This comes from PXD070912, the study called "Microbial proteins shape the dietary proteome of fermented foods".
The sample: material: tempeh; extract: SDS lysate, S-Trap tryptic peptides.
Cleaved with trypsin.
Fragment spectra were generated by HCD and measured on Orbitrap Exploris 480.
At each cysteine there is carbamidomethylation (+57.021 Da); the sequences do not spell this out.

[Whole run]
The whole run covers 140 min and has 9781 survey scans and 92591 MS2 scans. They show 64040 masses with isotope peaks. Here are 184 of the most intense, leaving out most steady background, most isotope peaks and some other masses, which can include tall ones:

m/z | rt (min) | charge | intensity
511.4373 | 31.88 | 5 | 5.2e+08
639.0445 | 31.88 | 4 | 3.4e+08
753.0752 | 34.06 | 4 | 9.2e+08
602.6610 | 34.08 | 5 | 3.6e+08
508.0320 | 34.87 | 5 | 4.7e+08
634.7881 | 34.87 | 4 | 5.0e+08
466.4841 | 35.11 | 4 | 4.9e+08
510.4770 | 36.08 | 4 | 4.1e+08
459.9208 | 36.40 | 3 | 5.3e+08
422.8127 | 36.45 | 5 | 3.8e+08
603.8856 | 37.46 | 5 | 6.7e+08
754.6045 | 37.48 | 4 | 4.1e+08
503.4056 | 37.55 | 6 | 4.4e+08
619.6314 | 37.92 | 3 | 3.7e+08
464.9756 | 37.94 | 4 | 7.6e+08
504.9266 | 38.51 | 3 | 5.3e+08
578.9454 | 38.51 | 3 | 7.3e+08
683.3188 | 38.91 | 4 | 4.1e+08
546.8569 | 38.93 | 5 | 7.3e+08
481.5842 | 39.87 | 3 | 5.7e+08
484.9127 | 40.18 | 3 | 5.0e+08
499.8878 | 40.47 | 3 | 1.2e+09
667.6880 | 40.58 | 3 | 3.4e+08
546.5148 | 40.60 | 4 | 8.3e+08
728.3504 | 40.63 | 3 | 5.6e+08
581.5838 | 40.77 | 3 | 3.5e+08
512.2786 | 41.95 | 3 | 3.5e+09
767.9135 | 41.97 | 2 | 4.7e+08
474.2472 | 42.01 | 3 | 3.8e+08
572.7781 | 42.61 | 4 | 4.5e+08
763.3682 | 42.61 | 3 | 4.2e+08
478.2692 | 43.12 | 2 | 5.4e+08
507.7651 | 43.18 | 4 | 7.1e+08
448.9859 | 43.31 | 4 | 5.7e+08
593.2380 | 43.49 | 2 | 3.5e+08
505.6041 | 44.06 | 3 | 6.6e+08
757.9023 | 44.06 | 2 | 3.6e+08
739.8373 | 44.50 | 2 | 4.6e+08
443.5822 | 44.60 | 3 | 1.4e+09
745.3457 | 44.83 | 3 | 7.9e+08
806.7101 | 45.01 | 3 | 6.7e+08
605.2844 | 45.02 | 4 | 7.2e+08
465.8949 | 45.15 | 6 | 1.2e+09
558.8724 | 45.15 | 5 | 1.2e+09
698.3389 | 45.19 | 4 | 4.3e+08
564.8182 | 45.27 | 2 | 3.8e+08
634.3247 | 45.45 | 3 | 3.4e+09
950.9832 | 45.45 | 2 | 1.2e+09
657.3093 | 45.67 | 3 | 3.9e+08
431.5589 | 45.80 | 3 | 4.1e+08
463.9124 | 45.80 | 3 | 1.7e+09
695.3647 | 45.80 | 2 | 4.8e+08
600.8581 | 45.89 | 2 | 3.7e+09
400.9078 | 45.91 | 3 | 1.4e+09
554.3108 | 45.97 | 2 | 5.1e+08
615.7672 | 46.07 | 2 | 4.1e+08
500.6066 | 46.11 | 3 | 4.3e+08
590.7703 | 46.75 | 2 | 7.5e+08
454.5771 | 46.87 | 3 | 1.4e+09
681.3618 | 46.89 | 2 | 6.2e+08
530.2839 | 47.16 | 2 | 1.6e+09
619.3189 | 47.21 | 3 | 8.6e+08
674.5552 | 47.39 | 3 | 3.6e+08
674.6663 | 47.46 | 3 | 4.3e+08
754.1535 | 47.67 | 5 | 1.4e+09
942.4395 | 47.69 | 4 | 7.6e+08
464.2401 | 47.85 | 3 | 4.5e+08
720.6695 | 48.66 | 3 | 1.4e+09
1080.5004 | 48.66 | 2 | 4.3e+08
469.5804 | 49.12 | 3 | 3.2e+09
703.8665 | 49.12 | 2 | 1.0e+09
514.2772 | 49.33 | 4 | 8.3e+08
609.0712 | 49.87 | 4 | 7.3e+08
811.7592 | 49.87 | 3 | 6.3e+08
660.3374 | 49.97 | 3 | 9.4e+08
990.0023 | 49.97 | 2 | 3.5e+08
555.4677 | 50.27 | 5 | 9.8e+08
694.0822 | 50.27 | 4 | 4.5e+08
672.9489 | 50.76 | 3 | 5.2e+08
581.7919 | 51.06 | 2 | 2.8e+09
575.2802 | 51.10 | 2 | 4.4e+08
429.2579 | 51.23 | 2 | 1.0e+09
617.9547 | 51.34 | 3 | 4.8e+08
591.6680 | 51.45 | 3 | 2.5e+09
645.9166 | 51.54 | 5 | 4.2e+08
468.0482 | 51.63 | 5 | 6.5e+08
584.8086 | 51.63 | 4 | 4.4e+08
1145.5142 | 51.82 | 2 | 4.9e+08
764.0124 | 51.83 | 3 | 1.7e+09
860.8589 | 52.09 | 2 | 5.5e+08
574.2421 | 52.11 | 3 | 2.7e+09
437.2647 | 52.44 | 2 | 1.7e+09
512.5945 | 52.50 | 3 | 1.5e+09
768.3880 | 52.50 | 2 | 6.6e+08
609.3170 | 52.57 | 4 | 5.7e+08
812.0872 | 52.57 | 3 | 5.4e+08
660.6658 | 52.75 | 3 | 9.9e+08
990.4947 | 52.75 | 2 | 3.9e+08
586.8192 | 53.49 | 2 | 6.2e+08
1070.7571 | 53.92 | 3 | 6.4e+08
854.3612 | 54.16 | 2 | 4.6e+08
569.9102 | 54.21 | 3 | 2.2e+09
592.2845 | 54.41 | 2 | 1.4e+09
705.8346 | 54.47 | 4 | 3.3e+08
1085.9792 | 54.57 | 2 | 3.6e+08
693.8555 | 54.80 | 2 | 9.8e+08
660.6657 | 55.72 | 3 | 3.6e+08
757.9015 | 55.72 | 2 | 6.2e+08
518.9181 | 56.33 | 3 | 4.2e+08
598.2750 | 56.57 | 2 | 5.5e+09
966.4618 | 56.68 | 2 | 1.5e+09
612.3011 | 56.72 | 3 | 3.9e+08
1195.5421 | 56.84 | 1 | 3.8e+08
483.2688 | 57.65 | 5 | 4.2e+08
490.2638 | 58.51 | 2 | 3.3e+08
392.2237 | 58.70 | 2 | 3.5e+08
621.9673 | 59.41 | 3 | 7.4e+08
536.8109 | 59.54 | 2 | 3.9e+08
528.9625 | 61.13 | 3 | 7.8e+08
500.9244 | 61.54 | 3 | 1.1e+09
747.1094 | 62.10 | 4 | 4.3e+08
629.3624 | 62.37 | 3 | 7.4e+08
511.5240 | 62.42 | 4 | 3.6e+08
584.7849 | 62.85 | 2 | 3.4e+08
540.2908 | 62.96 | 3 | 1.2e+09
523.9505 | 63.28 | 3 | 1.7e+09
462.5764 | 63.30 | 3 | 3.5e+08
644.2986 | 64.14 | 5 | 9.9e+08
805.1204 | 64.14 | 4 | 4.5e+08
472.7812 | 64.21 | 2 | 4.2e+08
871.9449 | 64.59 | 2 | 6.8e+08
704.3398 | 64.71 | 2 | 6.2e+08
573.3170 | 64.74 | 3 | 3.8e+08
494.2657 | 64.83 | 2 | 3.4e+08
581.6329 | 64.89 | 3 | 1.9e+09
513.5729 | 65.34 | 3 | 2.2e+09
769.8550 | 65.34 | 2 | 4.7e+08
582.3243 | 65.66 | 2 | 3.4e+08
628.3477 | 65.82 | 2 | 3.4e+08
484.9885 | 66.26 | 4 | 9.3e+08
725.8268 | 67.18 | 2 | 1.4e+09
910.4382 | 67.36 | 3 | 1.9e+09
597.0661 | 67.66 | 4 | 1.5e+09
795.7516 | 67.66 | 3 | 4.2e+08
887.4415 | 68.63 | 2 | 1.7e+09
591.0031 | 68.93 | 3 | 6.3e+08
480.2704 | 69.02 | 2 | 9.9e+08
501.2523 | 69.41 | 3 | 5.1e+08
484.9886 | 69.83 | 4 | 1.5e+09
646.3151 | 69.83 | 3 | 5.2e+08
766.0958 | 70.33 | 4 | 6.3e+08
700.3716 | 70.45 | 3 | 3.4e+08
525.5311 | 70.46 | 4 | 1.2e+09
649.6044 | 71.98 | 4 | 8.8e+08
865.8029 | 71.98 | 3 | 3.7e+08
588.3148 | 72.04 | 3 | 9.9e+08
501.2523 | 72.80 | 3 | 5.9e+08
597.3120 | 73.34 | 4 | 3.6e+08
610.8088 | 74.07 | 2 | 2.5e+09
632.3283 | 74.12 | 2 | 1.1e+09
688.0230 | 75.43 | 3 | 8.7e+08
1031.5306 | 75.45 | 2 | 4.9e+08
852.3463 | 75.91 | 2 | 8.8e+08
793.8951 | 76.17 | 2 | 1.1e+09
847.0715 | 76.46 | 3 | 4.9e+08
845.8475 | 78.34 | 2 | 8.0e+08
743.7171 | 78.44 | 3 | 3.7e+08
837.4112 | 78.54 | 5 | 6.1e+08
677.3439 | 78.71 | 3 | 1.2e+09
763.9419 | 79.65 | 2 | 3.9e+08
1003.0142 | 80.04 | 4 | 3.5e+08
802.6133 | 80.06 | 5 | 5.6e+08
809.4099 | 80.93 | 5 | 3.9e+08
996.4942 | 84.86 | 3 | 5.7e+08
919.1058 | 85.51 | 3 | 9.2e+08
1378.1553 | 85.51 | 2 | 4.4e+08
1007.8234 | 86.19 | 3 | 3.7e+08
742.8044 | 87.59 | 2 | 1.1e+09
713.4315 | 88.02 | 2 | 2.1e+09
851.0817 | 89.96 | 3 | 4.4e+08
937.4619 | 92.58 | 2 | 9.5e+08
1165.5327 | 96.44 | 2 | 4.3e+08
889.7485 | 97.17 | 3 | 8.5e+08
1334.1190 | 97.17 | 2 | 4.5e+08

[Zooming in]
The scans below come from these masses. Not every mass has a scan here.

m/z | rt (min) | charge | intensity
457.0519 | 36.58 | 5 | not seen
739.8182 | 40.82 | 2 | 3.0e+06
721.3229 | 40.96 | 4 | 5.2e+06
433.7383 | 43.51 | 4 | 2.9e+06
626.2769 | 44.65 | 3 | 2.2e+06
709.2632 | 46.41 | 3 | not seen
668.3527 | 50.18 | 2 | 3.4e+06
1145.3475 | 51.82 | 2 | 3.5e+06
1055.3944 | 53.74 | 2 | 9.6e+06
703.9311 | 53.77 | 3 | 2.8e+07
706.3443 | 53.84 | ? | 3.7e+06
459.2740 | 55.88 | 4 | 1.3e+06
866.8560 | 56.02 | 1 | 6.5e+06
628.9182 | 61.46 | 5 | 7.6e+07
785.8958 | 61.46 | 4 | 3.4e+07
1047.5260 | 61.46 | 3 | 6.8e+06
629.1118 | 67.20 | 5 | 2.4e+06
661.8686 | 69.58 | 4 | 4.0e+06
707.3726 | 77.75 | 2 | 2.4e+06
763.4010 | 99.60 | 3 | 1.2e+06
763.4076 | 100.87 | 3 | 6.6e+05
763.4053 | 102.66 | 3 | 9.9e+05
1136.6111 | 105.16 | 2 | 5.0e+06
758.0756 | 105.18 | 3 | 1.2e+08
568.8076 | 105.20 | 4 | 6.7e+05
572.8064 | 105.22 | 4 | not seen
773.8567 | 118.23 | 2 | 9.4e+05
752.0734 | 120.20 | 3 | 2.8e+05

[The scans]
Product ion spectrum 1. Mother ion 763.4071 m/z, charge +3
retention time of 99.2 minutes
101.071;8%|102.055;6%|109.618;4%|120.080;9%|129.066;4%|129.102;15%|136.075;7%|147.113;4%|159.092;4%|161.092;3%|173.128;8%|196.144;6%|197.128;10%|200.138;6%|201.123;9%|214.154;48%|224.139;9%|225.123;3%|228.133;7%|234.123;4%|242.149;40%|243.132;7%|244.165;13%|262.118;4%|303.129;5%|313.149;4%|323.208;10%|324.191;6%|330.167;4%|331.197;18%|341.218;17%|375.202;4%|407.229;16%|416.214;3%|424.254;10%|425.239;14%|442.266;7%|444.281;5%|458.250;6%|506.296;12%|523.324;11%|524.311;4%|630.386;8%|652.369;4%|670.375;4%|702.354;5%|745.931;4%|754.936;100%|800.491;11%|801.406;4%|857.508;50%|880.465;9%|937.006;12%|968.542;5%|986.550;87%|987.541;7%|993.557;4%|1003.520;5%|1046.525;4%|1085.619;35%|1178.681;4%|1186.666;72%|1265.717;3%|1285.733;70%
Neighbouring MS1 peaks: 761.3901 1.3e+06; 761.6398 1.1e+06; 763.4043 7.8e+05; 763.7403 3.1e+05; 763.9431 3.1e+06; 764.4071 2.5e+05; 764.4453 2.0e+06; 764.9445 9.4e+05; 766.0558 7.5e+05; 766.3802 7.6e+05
Call: TSNILSDVVDLKTSLPEW(ox)VR - unlikely or TSNILSDVVDLKTSLP(ox)EWVR - unlikely
Peak identities (top candidate): 937.006 y16^2 | 880.465 y15^2 | 458.250 y3-H2O | 102.055 immonium E | 702.354 y5 | 1003.520 y8 | 303.129 b3 | 159.092 immonium W | 993.557 y17^2 | 416.214 b4 | 161.092 a2

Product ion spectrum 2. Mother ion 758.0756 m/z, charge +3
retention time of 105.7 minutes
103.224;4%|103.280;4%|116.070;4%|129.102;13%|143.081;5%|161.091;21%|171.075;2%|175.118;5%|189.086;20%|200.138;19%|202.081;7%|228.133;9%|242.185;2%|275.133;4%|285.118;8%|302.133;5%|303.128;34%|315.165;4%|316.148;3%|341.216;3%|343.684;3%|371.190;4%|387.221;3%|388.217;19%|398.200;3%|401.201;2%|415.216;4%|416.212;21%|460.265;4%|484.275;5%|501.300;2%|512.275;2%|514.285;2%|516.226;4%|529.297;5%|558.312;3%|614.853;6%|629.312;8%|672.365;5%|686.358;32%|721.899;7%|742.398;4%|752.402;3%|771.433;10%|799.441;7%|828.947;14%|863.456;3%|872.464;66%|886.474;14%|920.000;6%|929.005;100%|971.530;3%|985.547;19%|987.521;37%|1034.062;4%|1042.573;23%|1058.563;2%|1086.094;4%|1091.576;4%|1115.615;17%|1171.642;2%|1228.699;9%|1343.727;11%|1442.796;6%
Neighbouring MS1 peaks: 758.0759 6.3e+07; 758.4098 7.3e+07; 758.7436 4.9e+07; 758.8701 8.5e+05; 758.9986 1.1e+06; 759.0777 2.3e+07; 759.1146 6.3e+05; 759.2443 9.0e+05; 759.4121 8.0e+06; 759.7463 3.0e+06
Call: TSNILSDVVDLKTSLPEWVR - confident
Peak identities: 929.005 y16^2 | 872.464 y15^2 | 987.521 y8 | 303.128 b3 | 686.358 y5 | 1042.573 y18^2 | 416.212 b4 | 161.091 a2 | 189.086 b2 | 985.547 y17^2 | 200.138 NI-CO internal | 388.217 a4 | 1115.615 y9 | 828.947 y14^2 | 886.474 y7 | 1343.727 y11 | 771.433 y13^2 | 1228.699 y10 | 228.133 NI internal | 285.118 b3-H2O | 202.081 SN internal | 721.899 y12^2 | 799.441 y6 | 920.000 y16-H2O^2 | 1442.796 y12 | 614.853 y10^2 | 175.118 y1 | 672.365 y11^2 | 529.297 b5 | 302.133 SDV internal | 315.165 SNI internal | 415.216 LSDV internal | 1034.062 y18-NH3^2 | 275.133 a3 | 1086.094 y19^2 | 460.265 y3 | 398.200 b4-H2O | 863.456 y15-H2O^2 | 316.148 LSD internal | 341.216 NIL internal | 558.312 y9^2 | 343.684 y5^2 | 752.402 parent-NH3^3 | 171.075 b2-H2O | 401.201 SDVV internal | 501.300 a5 | 242.185 LK internal

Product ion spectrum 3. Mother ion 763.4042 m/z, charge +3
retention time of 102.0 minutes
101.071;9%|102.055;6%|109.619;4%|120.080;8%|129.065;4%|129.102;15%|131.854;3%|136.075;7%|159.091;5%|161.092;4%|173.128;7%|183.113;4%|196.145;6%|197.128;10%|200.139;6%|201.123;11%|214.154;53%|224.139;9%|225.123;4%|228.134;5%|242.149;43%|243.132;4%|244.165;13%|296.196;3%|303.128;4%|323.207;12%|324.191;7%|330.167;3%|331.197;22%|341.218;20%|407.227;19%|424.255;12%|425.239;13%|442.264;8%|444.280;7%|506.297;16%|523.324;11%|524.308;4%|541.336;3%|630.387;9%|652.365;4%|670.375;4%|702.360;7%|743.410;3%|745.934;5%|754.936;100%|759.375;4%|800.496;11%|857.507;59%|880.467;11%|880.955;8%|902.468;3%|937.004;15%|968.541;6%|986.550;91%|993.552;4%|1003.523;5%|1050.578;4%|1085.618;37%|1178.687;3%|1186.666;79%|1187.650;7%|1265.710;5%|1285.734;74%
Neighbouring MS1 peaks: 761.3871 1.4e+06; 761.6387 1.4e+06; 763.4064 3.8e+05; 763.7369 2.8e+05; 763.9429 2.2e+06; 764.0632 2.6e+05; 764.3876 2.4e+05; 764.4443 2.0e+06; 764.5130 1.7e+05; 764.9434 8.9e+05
Call: TSNILSDVVDLKTSLPEW(ox)VR - unlikely or TSNILSDVVDLKTSLP(ox)EWVR - unlikely
Peak identities (top candidate): 937.004 y16^2 | 880.467 y15^2 | 702.360 y5 | 102.055 immonium E | 1003.523 y8 | 159.091 immonium W | 303.128 b3 | 161.092 a2 | 993.552 y17^2 | 1050.578 y18^2 | 902.468 y7

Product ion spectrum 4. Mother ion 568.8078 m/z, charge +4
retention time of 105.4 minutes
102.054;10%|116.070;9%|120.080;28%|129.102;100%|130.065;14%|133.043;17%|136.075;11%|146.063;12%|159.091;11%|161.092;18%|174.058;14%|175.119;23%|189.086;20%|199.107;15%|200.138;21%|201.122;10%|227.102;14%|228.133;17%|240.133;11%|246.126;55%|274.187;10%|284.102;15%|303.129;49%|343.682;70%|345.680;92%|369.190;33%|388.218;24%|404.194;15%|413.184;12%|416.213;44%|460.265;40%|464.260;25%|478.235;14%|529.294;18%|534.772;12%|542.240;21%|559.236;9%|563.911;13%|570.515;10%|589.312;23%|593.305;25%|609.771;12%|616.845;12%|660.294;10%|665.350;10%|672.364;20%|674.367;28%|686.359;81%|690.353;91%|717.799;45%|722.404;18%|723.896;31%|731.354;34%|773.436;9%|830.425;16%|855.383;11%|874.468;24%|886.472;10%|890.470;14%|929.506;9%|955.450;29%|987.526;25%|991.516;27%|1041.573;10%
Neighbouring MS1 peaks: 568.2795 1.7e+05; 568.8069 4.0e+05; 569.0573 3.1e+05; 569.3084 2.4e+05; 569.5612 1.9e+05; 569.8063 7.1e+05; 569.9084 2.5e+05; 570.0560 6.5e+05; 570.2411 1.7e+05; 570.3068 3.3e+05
Same neutral mass as scan 2, at another charge and at about the same time. Recurring here: that scan's b5, y1, y3, y5, y5^2, y7, y8 and y11^2.
Call: TSNILSDVVDLKTSLPEWVR - confident
Peak identities: 686.359 y5 | 343.682 y5^2 | 303.129 b3 | 416.213 b4 | 460.265 y3 | 731.354 b7 | 991.516 b18-NH3^2 | 987.526 y8 | 388.218 a4 | 175.119 y1 | 589.312 y4 | 189.086 b2 | 672.364 y11^2 | 529.294 b5 | 161.092 a2 | 830.425 b8 | 413.184 PEW internal | 159.091 immonium W | 274.187 y2 | 886.472 y7 | 102.054 immonium E

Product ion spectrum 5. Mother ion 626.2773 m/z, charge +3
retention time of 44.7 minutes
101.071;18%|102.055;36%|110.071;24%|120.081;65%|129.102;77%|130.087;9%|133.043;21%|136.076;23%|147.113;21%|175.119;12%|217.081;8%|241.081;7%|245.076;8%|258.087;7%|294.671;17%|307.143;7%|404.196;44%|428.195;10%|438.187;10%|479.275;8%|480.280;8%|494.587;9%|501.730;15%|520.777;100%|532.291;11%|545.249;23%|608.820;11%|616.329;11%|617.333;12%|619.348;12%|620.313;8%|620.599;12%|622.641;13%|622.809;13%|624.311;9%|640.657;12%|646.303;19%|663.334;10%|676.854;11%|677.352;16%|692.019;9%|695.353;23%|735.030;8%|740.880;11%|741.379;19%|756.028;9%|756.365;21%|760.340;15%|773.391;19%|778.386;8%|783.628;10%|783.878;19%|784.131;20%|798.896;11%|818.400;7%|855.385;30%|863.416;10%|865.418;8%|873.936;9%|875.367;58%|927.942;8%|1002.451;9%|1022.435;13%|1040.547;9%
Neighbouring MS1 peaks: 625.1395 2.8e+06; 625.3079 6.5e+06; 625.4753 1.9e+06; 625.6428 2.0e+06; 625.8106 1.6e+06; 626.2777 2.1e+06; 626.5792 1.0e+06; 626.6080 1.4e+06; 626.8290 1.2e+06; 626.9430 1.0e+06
Call: RCLDTNDFCYKPCK - confident
Peak identities: 129.102 y1-H2O | 120.081 immonium F | 875.367 b7 | 404.196 y3 | 855.385 y6 | 136.076 immonium Y | 695.353 y5 | 545.249 b4 | 133.043 immonium C(cam) | 147.113 y1 | 646.303 b5 | 760.340 b6 | 501.730 y7^2 | 1022.435 b8 | 620.599 parent-NH3^3 | 532.291 y4 | 428.195 y6^2 | 438.187 b7^2 | 130.087 y1-NH3 | 1002.451 y7 | 307.143 y2

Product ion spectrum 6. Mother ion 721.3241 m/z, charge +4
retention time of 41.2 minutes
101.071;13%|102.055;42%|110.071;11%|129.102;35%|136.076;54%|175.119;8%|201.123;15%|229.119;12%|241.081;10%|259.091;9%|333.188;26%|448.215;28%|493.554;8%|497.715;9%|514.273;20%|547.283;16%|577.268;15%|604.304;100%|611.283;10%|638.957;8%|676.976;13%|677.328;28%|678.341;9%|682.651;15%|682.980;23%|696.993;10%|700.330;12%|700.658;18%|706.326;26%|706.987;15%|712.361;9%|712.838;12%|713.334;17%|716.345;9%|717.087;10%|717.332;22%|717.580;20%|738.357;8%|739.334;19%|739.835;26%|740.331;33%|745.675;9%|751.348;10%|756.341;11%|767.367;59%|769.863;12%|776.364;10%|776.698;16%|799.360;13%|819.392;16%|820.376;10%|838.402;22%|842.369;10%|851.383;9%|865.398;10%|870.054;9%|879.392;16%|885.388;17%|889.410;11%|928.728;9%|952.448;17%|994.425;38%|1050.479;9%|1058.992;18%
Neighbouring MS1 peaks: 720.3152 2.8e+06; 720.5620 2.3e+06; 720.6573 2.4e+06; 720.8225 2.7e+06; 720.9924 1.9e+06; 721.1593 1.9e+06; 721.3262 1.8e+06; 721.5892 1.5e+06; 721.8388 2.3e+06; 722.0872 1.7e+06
Call: none found

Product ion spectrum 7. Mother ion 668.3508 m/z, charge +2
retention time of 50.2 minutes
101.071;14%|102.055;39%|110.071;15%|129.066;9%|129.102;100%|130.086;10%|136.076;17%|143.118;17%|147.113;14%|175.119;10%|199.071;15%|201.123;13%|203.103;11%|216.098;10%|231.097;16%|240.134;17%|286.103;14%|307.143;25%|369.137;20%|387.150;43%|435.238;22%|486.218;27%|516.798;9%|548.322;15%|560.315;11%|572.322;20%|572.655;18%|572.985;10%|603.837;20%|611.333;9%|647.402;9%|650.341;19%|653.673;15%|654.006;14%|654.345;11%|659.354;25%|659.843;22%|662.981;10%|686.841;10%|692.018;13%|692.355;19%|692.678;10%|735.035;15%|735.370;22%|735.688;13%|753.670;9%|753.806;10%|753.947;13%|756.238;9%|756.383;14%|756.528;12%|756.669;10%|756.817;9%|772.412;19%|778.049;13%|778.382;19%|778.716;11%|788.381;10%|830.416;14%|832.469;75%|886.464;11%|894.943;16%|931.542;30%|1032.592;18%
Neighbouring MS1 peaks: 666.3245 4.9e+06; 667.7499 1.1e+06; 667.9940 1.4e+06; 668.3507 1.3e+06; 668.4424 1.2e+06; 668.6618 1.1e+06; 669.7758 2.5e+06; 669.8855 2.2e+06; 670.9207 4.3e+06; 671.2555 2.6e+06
Call: (ac)-SSSTVGQVIKCK - confident
Peak identities: 129.102 y1-H2O | 832.469 y7 | 387.150 b4-H2O | 102.055 a1 | 931.542 y8 | 486.218 b5-H2O | 659.354 parent-H2O^2 | 307.143 y2 | 435.238 y3 | 659.843 parent-NH3^2 | 603.837 y11^2 | 1032.592 y9 | 199.071 b2-H2O | 548.322 y4 | 147.113 y1 | 101.071 immonium Q | 286.103 b3-H2O | 560.315 y10^2 | 130.086 y1-NH3 | 788.381 b8 | 647.402 y5 | 516.798 y9^2

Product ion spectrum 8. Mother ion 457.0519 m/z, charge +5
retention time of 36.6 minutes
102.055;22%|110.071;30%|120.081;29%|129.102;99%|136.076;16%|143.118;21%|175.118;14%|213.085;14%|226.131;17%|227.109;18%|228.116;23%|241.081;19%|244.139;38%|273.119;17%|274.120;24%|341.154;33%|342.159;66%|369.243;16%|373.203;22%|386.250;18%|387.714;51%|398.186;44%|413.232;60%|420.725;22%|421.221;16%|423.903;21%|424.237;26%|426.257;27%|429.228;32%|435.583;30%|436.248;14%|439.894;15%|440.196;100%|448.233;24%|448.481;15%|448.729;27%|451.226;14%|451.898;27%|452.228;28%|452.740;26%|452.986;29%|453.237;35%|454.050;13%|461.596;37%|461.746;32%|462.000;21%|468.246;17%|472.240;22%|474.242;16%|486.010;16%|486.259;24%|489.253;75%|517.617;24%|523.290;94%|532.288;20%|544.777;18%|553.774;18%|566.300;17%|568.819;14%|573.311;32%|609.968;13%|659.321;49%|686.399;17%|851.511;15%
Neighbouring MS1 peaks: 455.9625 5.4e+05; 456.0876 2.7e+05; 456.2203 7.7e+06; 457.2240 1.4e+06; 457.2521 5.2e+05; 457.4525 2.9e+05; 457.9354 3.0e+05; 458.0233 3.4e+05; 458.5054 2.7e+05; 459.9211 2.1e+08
Call: GVQRQDRHPADGIGISRPPPK - probable
Peak identities: 129.102 a2 | 489.253 b8^2 | 659.321 b12^2 | 110.071 immonium H | 435.583 y13^3 | 426.257 y8^2 | 424.237 b4-NH3 | 420.725 b7^2 | 851.511 y8 | 568.819 y11^2

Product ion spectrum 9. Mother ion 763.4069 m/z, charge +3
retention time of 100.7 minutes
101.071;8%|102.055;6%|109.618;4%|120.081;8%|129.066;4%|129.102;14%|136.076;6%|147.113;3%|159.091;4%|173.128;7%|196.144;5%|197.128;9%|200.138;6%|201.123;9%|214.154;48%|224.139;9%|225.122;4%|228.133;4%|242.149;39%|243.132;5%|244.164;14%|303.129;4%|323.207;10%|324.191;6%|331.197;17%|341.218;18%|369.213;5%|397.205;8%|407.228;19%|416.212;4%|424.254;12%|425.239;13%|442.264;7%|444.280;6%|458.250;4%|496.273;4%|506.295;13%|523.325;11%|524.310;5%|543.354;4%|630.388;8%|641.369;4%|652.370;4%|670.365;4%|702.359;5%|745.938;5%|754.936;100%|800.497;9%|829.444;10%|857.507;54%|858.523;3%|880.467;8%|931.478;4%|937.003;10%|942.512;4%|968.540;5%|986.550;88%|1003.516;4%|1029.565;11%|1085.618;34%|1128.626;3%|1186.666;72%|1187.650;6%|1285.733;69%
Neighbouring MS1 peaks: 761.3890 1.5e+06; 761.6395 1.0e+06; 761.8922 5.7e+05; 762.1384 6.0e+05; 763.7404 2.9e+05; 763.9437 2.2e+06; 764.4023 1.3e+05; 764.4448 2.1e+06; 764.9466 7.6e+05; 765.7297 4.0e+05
Call: TSNILSDVVDLKTSLPEW(ox)VR - unlikely or TSNILSDVVDLKTSLP(ox)EWVR - unlikely
Peak identities (top candidate): 937.003 y16^2 | 880.467 y15^2 | 102.055 immonium E | 702.359 y5 | 1003.516 y8 | 303.129 b3 | 458.250 y3-H2O | 416.212 b4 | 159.091 immonium W

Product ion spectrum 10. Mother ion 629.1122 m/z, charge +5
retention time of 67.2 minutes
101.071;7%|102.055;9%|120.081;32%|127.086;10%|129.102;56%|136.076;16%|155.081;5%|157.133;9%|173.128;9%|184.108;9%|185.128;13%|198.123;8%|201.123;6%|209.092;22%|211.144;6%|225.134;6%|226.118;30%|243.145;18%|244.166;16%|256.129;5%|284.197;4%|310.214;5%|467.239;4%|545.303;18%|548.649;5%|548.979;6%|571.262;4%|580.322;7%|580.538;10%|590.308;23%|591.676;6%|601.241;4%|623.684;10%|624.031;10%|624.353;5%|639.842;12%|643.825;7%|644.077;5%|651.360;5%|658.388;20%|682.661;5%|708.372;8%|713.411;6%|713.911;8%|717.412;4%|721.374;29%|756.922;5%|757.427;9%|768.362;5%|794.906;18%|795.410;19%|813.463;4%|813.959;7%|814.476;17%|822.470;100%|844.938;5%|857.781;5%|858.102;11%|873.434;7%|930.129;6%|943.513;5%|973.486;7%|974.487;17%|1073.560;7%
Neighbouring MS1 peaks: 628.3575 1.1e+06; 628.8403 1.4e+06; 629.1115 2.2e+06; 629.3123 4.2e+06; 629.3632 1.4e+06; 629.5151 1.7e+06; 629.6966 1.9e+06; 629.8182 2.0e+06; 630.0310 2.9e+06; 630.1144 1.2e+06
Call: GPTVTDPNTEKQGEVFYVPRDEN(deam)LGHLK - likely
Peak identities: 129.102 y1-H2O | 120.081 immonium F | 721.374 y12^2 | 590.308 y10^2 | 795.410 y13^2 iso1 | 794.906 y13^2 | 136.076 immonium Y | 639.842 y11^2 | 127.086 a2 | 102.055 immonium E | 101.071 immonium Q | 768.362 b15-H2O^2 | 155.081 b2 | 256.129 b3

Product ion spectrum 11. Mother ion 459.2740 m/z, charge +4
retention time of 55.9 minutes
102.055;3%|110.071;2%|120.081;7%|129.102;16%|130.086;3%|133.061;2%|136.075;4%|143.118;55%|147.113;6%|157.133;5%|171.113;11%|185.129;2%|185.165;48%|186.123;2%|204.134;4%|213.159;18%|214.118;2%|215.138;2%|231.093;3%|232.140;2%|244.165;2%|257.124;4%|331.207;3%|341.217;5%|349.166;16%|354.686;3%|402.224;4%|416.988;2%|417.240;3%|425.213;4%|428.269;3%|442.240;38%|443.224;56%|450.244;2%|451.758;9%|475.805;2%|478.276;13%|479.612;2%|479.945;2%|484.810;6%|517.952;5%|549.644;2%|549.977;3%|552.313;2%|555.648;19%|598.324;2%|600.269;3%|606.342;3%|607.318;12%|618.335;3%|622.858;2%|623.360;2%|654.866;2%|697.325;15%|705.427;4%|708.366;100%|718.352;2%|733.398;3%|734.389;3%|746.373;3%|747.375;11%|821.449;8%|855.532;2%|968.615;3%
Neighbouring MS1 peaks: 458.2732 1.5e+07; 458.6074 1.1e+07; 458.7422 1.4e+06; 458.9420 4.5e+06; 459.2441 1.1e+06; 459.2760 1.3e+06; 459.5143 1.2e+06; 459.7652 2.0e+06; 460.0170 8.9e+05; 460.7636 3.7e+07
Call: FSPILGYSIDKVLRPK picked at isotope +1 - possible or VAGLGKILGPRGLM(ox)PNPK - unlikely
Peak identities (top candidate): 129.102 y1-H2O | 120.081 immonium F | 484.810 y8^2 | 147.113 y1 | 136.075 immonium Y | 130.086 y1-NH3 | 428.269 y7^2 | 968.615 y8 | 855.532 y7 | 244.165 y2 | 475.805 y8-H2O^2

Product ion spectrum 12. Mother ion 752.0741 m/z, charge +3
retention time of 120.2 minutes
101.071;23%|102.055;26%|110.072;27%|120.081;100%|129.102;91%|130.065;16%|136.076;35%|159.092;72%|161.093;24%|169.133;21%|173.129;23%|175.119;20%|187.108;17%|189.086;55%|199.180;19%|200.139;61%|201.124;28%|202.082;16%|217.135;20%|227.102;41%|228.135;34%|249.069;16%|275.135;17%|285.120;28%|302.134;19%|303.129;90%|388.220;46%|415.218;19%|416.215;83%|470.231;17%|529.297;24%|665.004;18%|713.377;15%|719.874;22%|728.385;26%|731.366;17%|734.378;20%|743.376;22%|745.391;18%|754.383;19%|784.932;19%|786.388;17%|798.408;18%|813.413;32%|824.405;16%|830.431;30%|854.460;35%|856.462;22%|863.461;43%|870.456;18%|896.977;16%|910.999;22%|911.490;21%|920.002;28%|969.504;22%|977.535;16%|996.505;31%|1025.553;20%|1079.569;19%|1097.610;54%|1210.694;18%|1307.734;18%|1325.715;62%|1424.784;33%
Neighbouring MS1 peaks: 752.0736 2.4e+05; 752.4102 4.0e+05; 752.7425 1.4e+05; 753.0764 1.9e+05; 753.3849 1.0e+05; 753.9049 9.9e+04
Call: TSNILSDVVDLKT(-h2o)SLPEWVR - possible or TSNILSDVVDLKTS(-h2o)LPEWVR - unlikely
Peak identities (top candidate): 303.129 b3 | 416.215 b4 | 159.092 immonium W | 1325.715 y11 | 200.139 NI-CO internal | 189.086 b2 | 1097.610 y9 | 388.220 a4 | 863.461 y15^2 | 227.102 PE internal | 854.460 y15-H2O^2 | 228.135 NI internal | 1424.784 y12 | 830.431 b8 | 920.002 y16^2 | 201.124 LS internal | 285.120 b3-H2O | 728.385 b14^2 | 102.055 immonium E | 161.093 a2 | 529.297 b5 | 173.129 LS-CO internal | 910.999 y16-H2O^2 | 969.504 y8 | 719.874 b14-NH3^2 | 911.490 b9-H2O | 175.119 y1 | 784.932 b15^2 | 302.134 SDV internal | 415.218 LSDV internal | 1210.694 y10 | 275.135 a3 | 202.082 SN internal

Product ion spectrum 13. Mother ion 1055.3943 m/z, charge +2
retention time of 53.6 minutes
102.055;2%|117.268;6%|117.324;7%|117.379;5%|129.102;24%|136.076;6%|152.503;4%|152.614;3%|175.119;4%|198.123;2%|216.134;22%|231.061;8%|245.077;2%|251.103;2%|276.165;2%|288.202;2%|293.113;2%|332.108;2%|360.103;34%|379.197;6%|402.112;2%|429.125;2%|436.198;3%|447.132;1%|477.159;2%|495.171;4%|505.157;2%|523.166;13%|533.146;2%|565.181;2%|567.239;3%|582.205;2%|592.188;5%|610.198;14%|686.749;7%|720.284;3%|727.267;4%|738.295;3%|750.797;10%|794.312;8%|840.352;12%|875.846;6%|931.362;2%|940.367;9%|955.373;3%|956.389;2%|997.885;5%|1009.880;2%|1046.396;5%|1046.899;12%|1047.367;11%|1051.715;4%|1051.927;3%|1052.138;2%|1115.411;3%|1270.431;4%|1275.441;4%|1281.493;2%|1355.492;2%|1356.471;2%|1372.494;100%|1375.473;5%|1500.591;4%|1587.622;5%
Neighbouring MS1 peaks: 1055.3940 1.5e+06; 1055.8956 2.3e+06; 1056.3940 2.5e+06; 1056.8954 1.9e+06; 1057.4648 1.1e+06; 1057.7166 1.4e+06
Call: DDEYSKPCCDLCMCTR - confident
Peak identities: 1372.494 y10 | 360.103 b3 | 216.134 SK internal | 610.198 b5 | 523.166 b4 | 1046.899 parent-H2O^2 iso1 | 840.352 y6 | 750.797 y11^2 | 940.367 y14^2 | 231.061 b2 | 794.312 y12^2 | 686.749 y10^2 | 875.846 y13^2 | 136.076 immonium Y | 379.197 YSK internal | 1046.396 parent-H2O^2 | 997.885 y15^2 | 592.188 b5-H2O | 1587.622 y12 | 1500.591 y11 | 727.267 y5 | 495.171 a4 | 1270.431 b10 | 1275.441 y9 | 175.119 y1 | 1115.411 y8 | 720.284 b6-H2O | 738.295 b6 | 955.373 y7 | 567.239 y4 | 436.198 y3 | 293.113 EY internal | 332.108 a3 | 198.123 SK-H2O internal | 251.103 YS internal | 102.055 immonium E | 276.165 y2 | 931.362 y14-H2O^2 | 582.205 a5 | 505.157 b4-H2O | 533.146 PCCD internal | 245.077 DE internal

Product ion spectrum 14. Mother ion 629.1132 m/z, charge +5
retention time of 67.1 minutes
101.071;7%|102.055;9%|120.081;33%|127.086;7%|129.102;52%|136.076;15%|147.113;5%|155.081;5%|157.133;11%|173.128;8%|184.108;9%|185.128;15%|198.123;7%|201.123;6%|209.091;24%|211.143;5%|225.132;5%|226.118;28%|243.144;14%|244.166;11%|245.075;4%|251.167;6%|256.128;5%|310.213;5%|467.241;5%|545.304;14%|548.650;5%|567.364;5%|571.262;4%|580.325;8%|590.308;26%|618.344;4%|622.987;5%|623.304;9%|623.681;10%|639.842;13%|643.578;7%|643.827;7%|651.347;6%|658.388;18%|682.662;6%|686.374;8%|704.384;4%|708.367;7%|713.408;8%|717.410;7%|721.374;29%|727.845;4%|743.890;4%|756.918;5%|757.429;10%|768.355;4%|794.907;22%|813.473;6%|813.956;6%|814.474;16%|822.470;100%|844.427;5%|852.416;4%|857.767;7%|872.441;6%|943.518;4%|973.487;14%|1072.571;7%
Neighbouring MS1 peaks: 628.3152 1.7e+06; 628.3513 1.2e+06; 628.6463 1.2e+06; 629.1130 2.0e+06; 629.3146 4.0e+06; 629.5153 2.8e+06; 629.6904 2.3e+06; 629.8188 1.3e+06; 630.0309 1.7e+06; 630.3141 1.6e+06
Call: GPTVTDPNTEKQGEVFYVPRDEN(deam)LGHLK - probable
Peak identities: 129.102 y1-H2O | 120.081 immonium F | 721.374 y12^2 | 590.308 y10^2 | 794.907 y13^2 | 136.076 immonium Y | 639.842 y11^2 | 102.055 immonium E | 127.086 a2 | 857.767 y22^3 | 101.071 immonium Q | 155.081 b2 | 256.128 b3 | 567.364 y5 | 147.113 y1 | 727.845 b14^2

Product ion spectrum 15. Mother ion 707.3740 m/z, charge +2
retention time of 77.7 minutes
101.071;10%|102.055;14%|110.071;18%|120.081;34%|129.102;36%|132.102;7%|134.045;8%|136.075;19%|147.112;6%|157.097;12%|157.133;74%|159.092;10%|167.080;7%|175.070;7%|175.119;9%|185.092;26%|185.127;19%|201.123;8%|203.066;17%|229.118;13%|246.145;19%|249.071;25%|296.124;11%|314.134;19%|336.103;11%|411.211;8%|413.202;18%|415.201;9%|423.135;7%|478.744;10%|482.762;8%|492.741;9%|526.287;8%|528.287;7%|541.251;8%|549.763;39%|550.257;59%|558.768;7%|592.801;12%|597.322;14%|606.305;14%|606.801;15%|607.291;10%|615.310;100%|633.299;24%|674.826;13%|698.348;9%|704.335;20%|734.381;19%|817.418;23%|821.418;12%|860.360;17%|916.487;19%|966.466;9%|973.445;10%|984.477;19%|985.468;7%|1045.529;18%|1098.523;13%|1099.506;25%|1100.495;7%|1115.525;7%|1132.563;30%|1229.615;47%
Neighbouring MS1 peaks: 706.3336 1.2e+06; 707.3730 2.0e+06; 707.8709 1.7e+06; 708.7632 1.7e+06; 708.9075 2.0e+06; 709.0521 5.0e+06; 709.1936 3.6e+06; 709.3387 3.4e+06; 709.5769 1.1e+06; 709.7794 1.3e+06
Call: AIPSEVLAHSYNL - confident
Peak identities: 615.310 y11^2 | 157.133 a2 | 1229.615 y11 | 1132.563 y10 | 185.092 PS internal | 633.299 y5 | 817.418 y7 | 704.335 y6 | 246.145 y2 | 185.127 b2 | 136.075 immonium Y | 314.134 PSE internal | 916.487 y8 | 413.202 PSEV internal | 1045.529 y9 | 110.071 immonium H | 606.801 y11-NH3^2 | 597.322 b6 | 102.055 immonium E | 606.305 y11-H2O^2 | 229.118 y2-NH3 | 157.097 PS-CO internal | 296.124 PSE-H2O internal | 526.287 PSEVL internal | 1115.525 y10-NH3 | 132.102 y1 | 167.080 PS-H2O internal

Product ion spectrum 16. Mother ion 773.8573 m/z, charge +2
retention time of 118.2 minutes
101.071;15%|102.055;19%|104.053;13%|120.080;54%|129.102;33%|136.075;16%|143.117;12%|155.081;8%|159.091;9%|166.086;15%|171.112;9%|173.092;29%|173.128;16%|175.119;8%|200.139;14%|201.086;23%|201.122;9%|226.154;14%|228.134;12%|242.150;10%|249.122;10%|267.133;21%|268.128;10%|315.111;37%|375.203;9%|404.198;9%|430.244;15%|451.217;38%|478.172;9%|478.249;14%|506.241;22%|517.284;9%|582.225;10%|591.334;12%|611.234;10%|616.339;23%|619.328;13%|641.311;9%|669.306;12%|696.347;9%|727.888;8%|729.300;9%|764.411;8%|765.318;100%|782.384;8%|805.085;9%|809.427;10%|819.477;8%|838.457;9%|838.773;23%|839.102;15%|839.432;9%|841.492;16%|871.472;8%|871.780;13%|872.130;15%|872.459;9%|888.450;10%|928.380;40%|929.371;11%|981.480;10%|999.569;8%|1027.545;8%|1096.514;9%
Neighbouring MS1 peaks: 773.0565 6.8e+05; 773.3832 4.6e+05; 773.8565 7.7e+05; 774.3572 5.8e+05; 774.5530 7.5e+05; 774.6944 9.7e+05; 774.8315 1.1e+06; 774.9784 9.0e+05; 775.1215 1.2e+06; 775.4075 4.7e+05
Call: GIFGMIYPGCPSTF - confident
Peak identities: 765.318 y7 | 120.080 immonium F | 928.380 y8 | 451.217 y4 | 315.111 PGC internal | 506.241 b5 | 267.133 y2 | 136.075 immonium Y | 166.086 y1 | 478.249 a5 | 619.328 b6 | 104.053 immonium M | 143.117 a2 | 591.334 a6 | 249.122 y2-H2O | 375.203 b4 | 171.112 b2 | 478.172 YPGC internal | 782.384 b7

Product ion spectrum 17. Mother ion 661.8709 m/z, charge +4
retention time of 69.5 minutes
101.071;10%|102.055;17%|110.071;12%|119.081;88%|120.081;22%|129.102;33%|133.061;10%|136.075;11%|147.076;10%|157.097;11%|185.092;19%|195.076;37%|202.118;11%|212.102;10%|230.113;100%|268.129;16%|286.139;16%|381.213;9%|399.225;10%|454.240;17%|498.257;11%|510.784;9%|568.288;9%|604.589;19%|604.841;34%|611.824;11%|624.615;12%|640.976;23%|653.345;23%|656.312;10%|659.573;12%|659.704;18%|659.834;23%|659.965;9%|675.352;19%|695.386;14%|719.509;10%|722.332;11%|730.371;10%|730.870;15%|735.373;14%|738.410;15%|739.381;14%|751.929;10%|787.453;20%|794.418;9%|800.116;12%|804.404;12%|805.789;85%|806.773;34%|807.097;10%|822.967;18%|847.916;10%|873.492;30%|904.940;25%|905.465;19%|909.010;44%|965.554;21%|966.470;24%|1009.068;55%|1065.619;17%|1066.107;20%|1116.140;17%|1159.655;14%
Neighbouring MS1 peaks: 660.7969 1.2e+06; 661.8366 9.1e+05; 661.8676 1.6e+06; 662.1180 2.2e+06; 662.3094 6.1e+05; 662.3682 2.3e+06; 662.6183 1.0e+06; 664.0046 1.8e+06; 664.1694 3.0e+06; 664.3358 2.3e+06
Call: TQPSTISLATAAIADKAVSAKNTVASK - probable
Peak identities: 230.113 b2 | 805.789 y25^3 | 1009.068 y21^2 | 909.010 y19^2 | 604.841 y25^4 iso1 | 129.102 y1-H2O | 873.492 y18^2 | 965.554 y20^2 | 787.453 y16^2 | 604.589 y25^4 | 822.967 y17^2 | 1065.619 y22^2 | 1116.140 y23^2 | 268.129 PST-H2O internal | 286.139 PST internal | 1159.655 y24^2 | 695.386 y14^2 | 202.118 a2 | 751.929 y15^2 | 101.071 immonium Q | 399.225 PSTI internal | 212.102 b2-H2O

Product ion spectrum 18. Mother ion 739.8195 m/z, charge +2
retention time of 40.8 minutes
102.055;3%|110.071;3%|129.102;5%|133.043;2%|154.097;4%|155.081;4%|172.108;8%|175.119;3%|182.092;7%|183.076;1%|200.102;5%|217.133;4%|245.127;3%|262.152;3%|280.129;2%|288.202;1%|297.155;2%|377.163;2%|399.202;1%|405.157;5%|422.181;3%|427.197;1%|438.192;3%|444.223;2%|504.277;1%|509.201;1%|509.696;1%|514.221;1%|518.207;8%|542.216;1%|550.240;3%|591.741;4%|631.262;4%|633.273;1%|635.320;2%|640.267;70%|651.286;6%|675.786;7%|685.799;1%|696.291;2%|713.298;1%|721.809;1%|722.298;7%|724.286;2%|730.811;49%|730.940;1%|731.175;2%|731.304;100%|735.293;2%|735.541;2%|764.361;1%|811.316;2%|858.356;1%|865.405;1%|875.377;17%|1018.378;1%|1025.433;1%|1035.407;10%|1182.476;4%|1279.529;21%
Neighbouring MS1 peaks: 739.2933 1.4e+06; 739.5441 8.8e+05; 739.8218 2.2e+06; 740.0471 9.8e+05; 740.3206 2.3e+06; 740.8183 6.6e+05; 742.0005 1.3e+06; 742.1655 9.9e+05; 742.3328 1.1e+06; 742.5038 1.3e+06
Call: QAPFCHSTQCSR - confident
Peak identities: 731.304 parent-NH3^2 | 640.267 y10^2 | 730.811 parent-H2O^2 | 1279.529 y10 | 875.377 y7 | 1035.407 y8 | 518.207 y8^2 | 172.108 a2 | 182.092 b2-H2O | 675.786 y11^2 | 651.286 y5 | 200.102 b2 | 405.157 y3-NH3 | 1182.476 y9 | 631.262 y10-H2O^2 | 591.741 y9^2 | 110.071 immonium H | 175.119 y1 | 245.127 y2-NH3 | 438.192 y7^2 | 550.240 y4 | 262.152 y2 | 422.181 y3 | 724.286 b6-NH3 | 280.129 b3-NH3 | 297.155 b3 | 811.316 b7-NH3 | 133.043 immonium C(cam) | 444.223 b4 | 542.216 PFCH internal | 509.201 y8-H2O^2 | 858.356 y7-NH3 | 183.076 b2-NH3 | 427.197 b4-NH3 | 633.273 y5-H2O | 509.696 y8-NH3^2 | 1018.378 y8-NH3

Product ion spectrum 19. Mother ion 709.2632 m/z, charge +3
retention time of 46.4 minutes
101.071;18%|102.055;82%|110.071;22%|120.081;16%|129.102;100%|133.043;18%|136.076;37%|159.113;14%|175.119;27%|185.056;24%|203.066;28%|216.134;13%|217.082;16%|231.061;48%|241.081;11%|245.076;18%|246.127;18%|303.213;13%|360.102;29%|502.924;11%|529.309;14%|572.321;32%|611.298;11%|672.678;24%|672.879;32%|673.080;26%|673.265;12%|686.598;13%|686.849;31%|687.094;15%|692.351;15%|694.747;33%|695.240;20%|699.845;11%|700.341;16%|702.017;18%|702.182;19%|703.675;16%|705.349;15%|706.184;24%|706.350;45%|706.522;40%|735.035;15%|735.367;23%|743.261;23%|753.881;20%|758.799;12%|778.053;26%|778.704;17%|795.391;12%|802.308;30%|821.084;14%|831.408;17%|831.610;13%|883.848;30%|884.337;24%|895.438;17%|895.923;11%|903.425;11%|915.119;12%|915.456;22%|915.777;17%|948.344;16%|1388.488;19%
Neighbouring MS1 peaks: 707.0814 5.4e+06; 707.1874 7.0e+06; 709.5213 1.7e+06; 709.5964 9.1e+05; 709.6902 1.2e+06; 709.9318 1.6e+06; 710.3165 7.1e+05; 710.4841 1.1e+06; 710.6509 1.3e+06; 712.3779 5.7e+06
Against scan 13, this peptide measures about 15.99 Da heavier. Shared peaks include scan 13's b2, b3 and y1. Moved by the same mass, divided by the ion's charge: that scan's y5 to 743.261, y10 to 1388.488, y10^2 to 694.747, y11^2 to 758.799, y12^2 to 802.308.
Call: DDEYSKPCCDLCM(ox)CTR - probable
Peak identities: 102.055 immonium E | 231.061 b2 | 136.076 immonium Y | 694.747 y10^2 | 883.848 y13^2 | 802.308 y12^2 | 360.102 b3 | 203.066 a2 | 175.119 y1 | 743.261 y5 | 1388.488 y10 | 133.043 immonium C(cam) | 758.799 y11^2

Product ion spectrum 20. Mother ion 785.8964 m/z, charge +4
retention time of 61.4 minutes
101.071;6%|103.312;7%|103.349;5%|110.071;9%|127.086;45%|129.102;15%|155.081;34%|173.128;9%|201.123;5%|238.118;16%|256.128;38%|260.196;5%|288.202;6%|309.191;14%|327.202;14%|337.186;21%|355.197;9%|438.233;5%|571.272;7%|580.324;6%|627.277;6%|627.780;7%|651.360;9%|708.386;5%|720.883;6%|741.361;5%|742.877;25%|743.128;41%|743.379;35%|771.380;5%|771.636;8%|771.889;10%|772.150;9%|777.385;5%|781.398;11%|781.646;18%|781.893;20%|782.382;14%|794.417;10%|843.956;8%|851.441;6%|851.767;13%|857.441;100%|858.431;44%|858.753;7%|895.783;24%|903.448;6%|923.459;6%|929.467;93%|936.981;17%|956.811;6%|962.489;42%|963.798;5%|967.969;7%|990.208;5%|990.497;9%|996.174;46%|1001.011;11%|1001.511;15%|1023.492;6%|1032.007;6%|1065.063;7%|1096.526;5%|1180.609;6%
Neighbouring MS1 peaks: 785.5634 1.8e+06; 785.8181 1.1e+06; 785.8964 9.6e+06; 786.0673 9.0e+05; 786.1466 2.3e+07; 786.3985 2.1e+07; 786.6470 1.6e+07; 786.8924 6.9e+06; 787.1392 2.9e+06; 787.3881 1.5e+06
Against scan 14, the neutral mass is about 0.97 Da lighter. Shared peaks include that scan's b2 and b3. Moved by the same mass, divided by the ion's charge: scan 14's y12^2 to 720.883, y13^2 to 794.417, y22^3 to 857.441.
Call: GPTVTDPNTEKQGEVFYVPRDENLGHLK - confident
Peak identities: 857.441 y22^3 | 929.467 y24^3 | 996.174 y26^3 | 127.086 a2 | 962.489 y25^3 | 256.128 b3 | 155.081 b2 | 895.783 y23^3 | 337.186 b4-H2O | 781.893 parent-NH3^4 iso1 | 781.646 parent-NH3^4 | 936.981 y16^2 | 238.118 b3-H2O | 1001.511 y17^2 iso1 | 129.102 y1-H2O | 327.202 a4 | 782.382 b8 | 1001.011 y17^2 | 781.398 parent-H2O^4 | 794.417 y13^2 | 110.071 immonium H | 355.197 b4 | 173.128 TV-CO internal | 843.956 y14^2 | 858.753 b23^3 | 1065.063 y18^2 | 571.272 b6 | 101.071 immonium Q | 720.883 y12^2 | 201.123 TV internal | 777.385 b15^2 | 260.196 y2 | 438.233 b5-H2O
Likely co-fragmented peptide: RFYLAGNQEQEFLKYQQEQGGHQSQK (4+, m/z 786.13): 580.324 b4 | 651.360 b5 | 708.386 b6 | 741.361 y7

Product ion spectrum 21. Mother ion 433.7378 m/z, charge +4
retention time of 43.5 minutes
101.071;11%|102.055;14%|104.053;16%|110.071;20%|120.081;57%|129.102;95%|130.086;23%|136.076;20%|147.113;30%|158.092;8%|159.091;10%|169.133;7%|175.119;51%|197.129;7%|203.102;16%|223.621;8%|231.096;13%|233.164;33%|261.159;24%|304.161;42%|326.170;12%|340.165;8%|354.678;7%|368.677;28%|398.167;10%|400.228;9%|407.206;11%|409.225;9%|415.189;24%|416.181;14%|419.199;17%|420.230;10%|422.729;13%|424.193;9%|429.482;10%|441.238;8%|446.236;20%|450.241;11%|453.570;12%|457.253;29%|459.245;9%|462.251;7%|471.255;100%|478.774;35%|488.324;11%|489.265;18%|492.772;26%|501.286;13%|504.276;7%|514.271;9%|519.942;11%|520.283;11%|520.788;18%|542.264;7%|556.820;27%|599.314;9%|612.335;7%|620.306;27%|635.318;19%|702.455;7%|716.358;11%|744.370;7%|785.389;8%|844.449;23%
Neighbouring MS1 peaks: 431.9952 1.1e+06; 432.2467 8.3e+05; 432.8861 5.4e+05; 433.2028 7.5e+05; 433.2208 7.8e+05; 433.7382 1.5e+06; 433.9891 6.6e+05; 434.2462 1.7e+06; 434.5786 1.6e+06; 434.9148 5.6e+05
Call: RFRLPENAKMDQVK - confident
Peak identities: 471.255 y4-H2O | 129.102 y1-H2O | 120.081 immonium F | 147.113 y1 | 457.253 b7^2 | 620.306 y5 | 556.820 b9^2 | 492.772 b8^2 | 130.086 y1-NH3 | 489.265 y4 | 104.053 immonium M | 102.055 immonium E | 453.570 b11^3 | 101.071 immonium Q | 429.482 parent-NH3^4 | 400.228 b6^2

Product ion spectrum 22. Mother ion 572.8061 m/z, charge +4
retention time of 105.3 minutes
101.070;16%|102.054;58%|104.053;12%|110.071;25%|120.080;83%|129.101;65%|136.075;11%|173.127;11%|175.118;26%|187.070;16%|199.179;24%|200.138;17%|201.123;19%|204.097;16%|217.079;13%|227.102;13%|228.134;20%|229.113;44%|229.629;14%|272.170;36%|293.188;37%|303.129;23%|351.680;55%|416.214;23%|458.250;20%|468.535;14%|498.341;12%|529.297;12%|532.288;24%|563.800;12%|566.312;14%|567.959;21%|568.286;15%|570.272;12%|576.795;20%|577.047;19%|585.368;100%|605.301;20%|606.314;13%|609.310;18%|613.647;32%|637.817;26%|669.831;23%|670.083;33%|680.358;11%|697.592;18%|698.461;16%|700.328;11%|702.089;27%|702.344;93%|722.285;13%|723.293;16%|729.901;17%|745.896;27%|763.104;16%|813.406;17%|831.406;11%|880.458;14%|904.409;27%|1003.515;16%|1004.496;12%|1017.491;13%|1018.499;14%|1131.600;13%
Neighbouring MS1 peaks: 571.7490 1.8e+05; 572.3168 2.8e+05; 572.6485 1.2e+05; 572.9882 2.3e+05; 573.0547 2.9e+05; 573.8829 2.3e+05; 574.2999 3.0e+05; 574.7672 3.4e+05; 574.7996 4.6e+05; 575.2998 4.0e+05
Relative to scan 2, the neutral mass is about 15.99 Da heavier. Recurring here: scan 2's b3, b4, b5 and y1. Moved by the same mass, divided by the ion's charge: scan 2's y5 to 702.344, y5^2 to 351.680, y8 to 1003.515, y9 to 1131.600, y9^2 to 566.312.
Call: TSNILSDVVDLKTSLPEW(ox)VR - likely
Peak identities: 702.344 y5 | 102.054 immonium E | 351.680 y5^2 | 175.118 y1 | 416.214 b4 | 303.129 b3 | 605.301 y4 | 458.250 y3-H2O | 729.901 y12^2 | 813.406 b8-NH3 | 1003.515 y8 | 880.458 y15^2 | 566.312 y9^2 | 1131.600 y9 | 529.297 b5 | 680.358 y11^2

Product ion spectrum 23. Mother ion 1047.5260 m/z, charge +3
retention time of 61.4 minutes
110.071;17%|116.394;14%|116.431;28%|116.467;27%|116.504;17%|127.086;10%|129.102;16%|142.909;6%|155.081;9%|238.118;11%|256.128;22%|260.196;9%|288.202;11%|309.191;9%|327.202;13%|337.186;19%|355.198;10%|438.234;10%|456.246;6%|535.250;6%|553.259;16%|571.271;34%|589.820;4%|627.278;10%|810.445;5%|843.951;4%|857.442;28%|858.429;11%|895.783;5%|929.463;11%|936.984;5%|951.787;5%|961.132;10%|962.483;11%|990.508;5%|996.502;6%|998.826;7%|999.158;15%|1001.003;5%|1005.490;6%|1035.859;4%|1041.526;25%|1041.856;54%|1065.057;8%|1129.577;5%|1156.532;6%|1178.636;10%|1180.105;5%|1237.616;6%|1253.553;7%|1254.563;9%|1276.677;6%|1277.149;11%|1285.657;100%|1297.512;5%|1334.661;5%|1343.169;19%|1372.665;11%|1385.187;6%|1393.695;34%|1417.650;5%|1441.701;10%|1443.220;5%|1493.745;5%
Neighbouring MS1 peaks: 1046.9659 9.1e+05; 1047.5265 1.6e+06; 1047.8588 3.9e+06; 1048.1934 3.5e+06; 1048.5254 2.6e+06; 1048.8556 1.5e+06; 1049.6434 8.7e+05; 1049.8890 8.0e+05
Same neutral mass as scan 20, in a different charge state and at about the same time. Shared peaks include that scan's b4, b6, y2, y14^2, y16^2, y17^2, y18^2 and y25^3.
Call: GPTVTDPNTEKQGEVFYVPRDENLGHLK - confident
Peak identities: 1285.657 y22^2 | 1041.856 parent-NH3^3 | 571.271 b6 | 1393.695 y24^2 | 1041.526 parent-H2O^3 | 256.128 b3 | 1343.169 y23^2 | 337.186 b4-H2O | 110.071 immonium H | 129.102 y1-H2O | 553.259 b6-H2O | 327.202 a4 | 1277.149 y22-NH3^2 | 962.483 y25^3 | 1372.665 b25^2 | 238.118 b3-H2O | 355.198 b4 | 127.086 a2 | 1178.636 y10 | 438.234 b5-H2O | 155.081 b2 | 260.196 y2 | 1065.057 y18^2 | 456.246 b5 | 1385.187 y24-NH3^2 | 1180.105 y20^2 | 1001.003 y17^2 | 1443.220 y25^2 | 936.984 y16^2 | 1334.661 y23-NH3^2 | 810.445 y7 | 1493.745 y26^2 | 1129.577 y19^2 | 589.820 y10^2 | 843.951 y14^2

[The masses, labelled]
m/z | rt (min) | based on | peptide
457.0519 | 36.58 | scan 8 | GVQRQDRHPADGIGISRPPPK
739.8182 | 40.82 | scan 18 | QAPFCHSTQCSR
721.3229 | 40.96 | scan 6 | unlabelled
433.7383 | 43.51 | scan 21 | RFRLPENAKMDQVK
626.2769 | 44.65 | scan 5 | RCLDTNDFCYKPCK
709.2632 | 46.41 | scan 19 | DDEYSKPCCDLCM(ox)CTR
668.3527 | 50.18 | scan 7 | (ac)-SSSTVGQVIKCK
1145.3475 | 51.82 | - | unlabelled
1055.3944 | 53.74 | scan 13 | DDEYSKPCCDLCMCTR
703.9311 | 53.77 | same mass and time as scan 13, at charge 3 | DDEYSKPCCDLCMCTR
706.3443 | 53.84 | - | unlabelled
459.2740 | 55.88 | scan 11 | FSPILGYSIDKVLRPK picked at isotope +1 (only a guess)
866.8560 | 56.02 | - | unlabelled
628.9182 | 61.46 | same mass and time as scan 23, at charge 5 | GPTVTDPNTEKQGEVFYVPRDENLGHLK
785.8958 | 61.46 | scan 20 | GPTVTDPNTEKQGEVFYVPRDENLGHLK
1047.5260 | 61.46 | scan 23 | GPTVTDPNTEKQGEVFYVPRDENLGHLK
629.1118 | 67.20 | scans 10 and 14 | GPTVTDPNTEKQGEVFYVPRDEN(deam)LGHLK
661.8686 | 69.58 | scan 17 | TQPSTISLATAAIADKAVSAKNTVASK
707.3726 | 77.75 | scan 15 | AIPSEVLAHSYNL
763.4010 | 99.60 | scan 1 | TSNILSDVVDLKTSLPEW(ox)VR (only a guess)
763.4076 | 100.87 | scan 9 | TSNILSDVVDLKTSLPEW(ox)VR (only a guess)
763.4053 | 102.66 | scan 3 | TSNILSDVVDLKTSLPEW(ox)VR (only a guess)
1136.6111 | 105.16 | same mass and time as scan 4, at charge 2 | TSNILSDVVDLKTSLPEWVR
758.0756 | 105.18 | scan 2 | TSNILSDVVDLKTSLPEWVR
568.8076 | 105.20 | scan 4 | TSNILSDVVDLKTSLPEWVR
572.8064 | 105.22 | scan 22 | TSNILSDVVDLKTSLPEW(ox)VR (uncertain)
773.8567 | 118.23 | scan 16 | GIFGMIYPGCPSTF
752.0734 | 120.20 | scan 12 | TSNILSDVVDLKT(-h2o)SLPEWVR (site uncertain)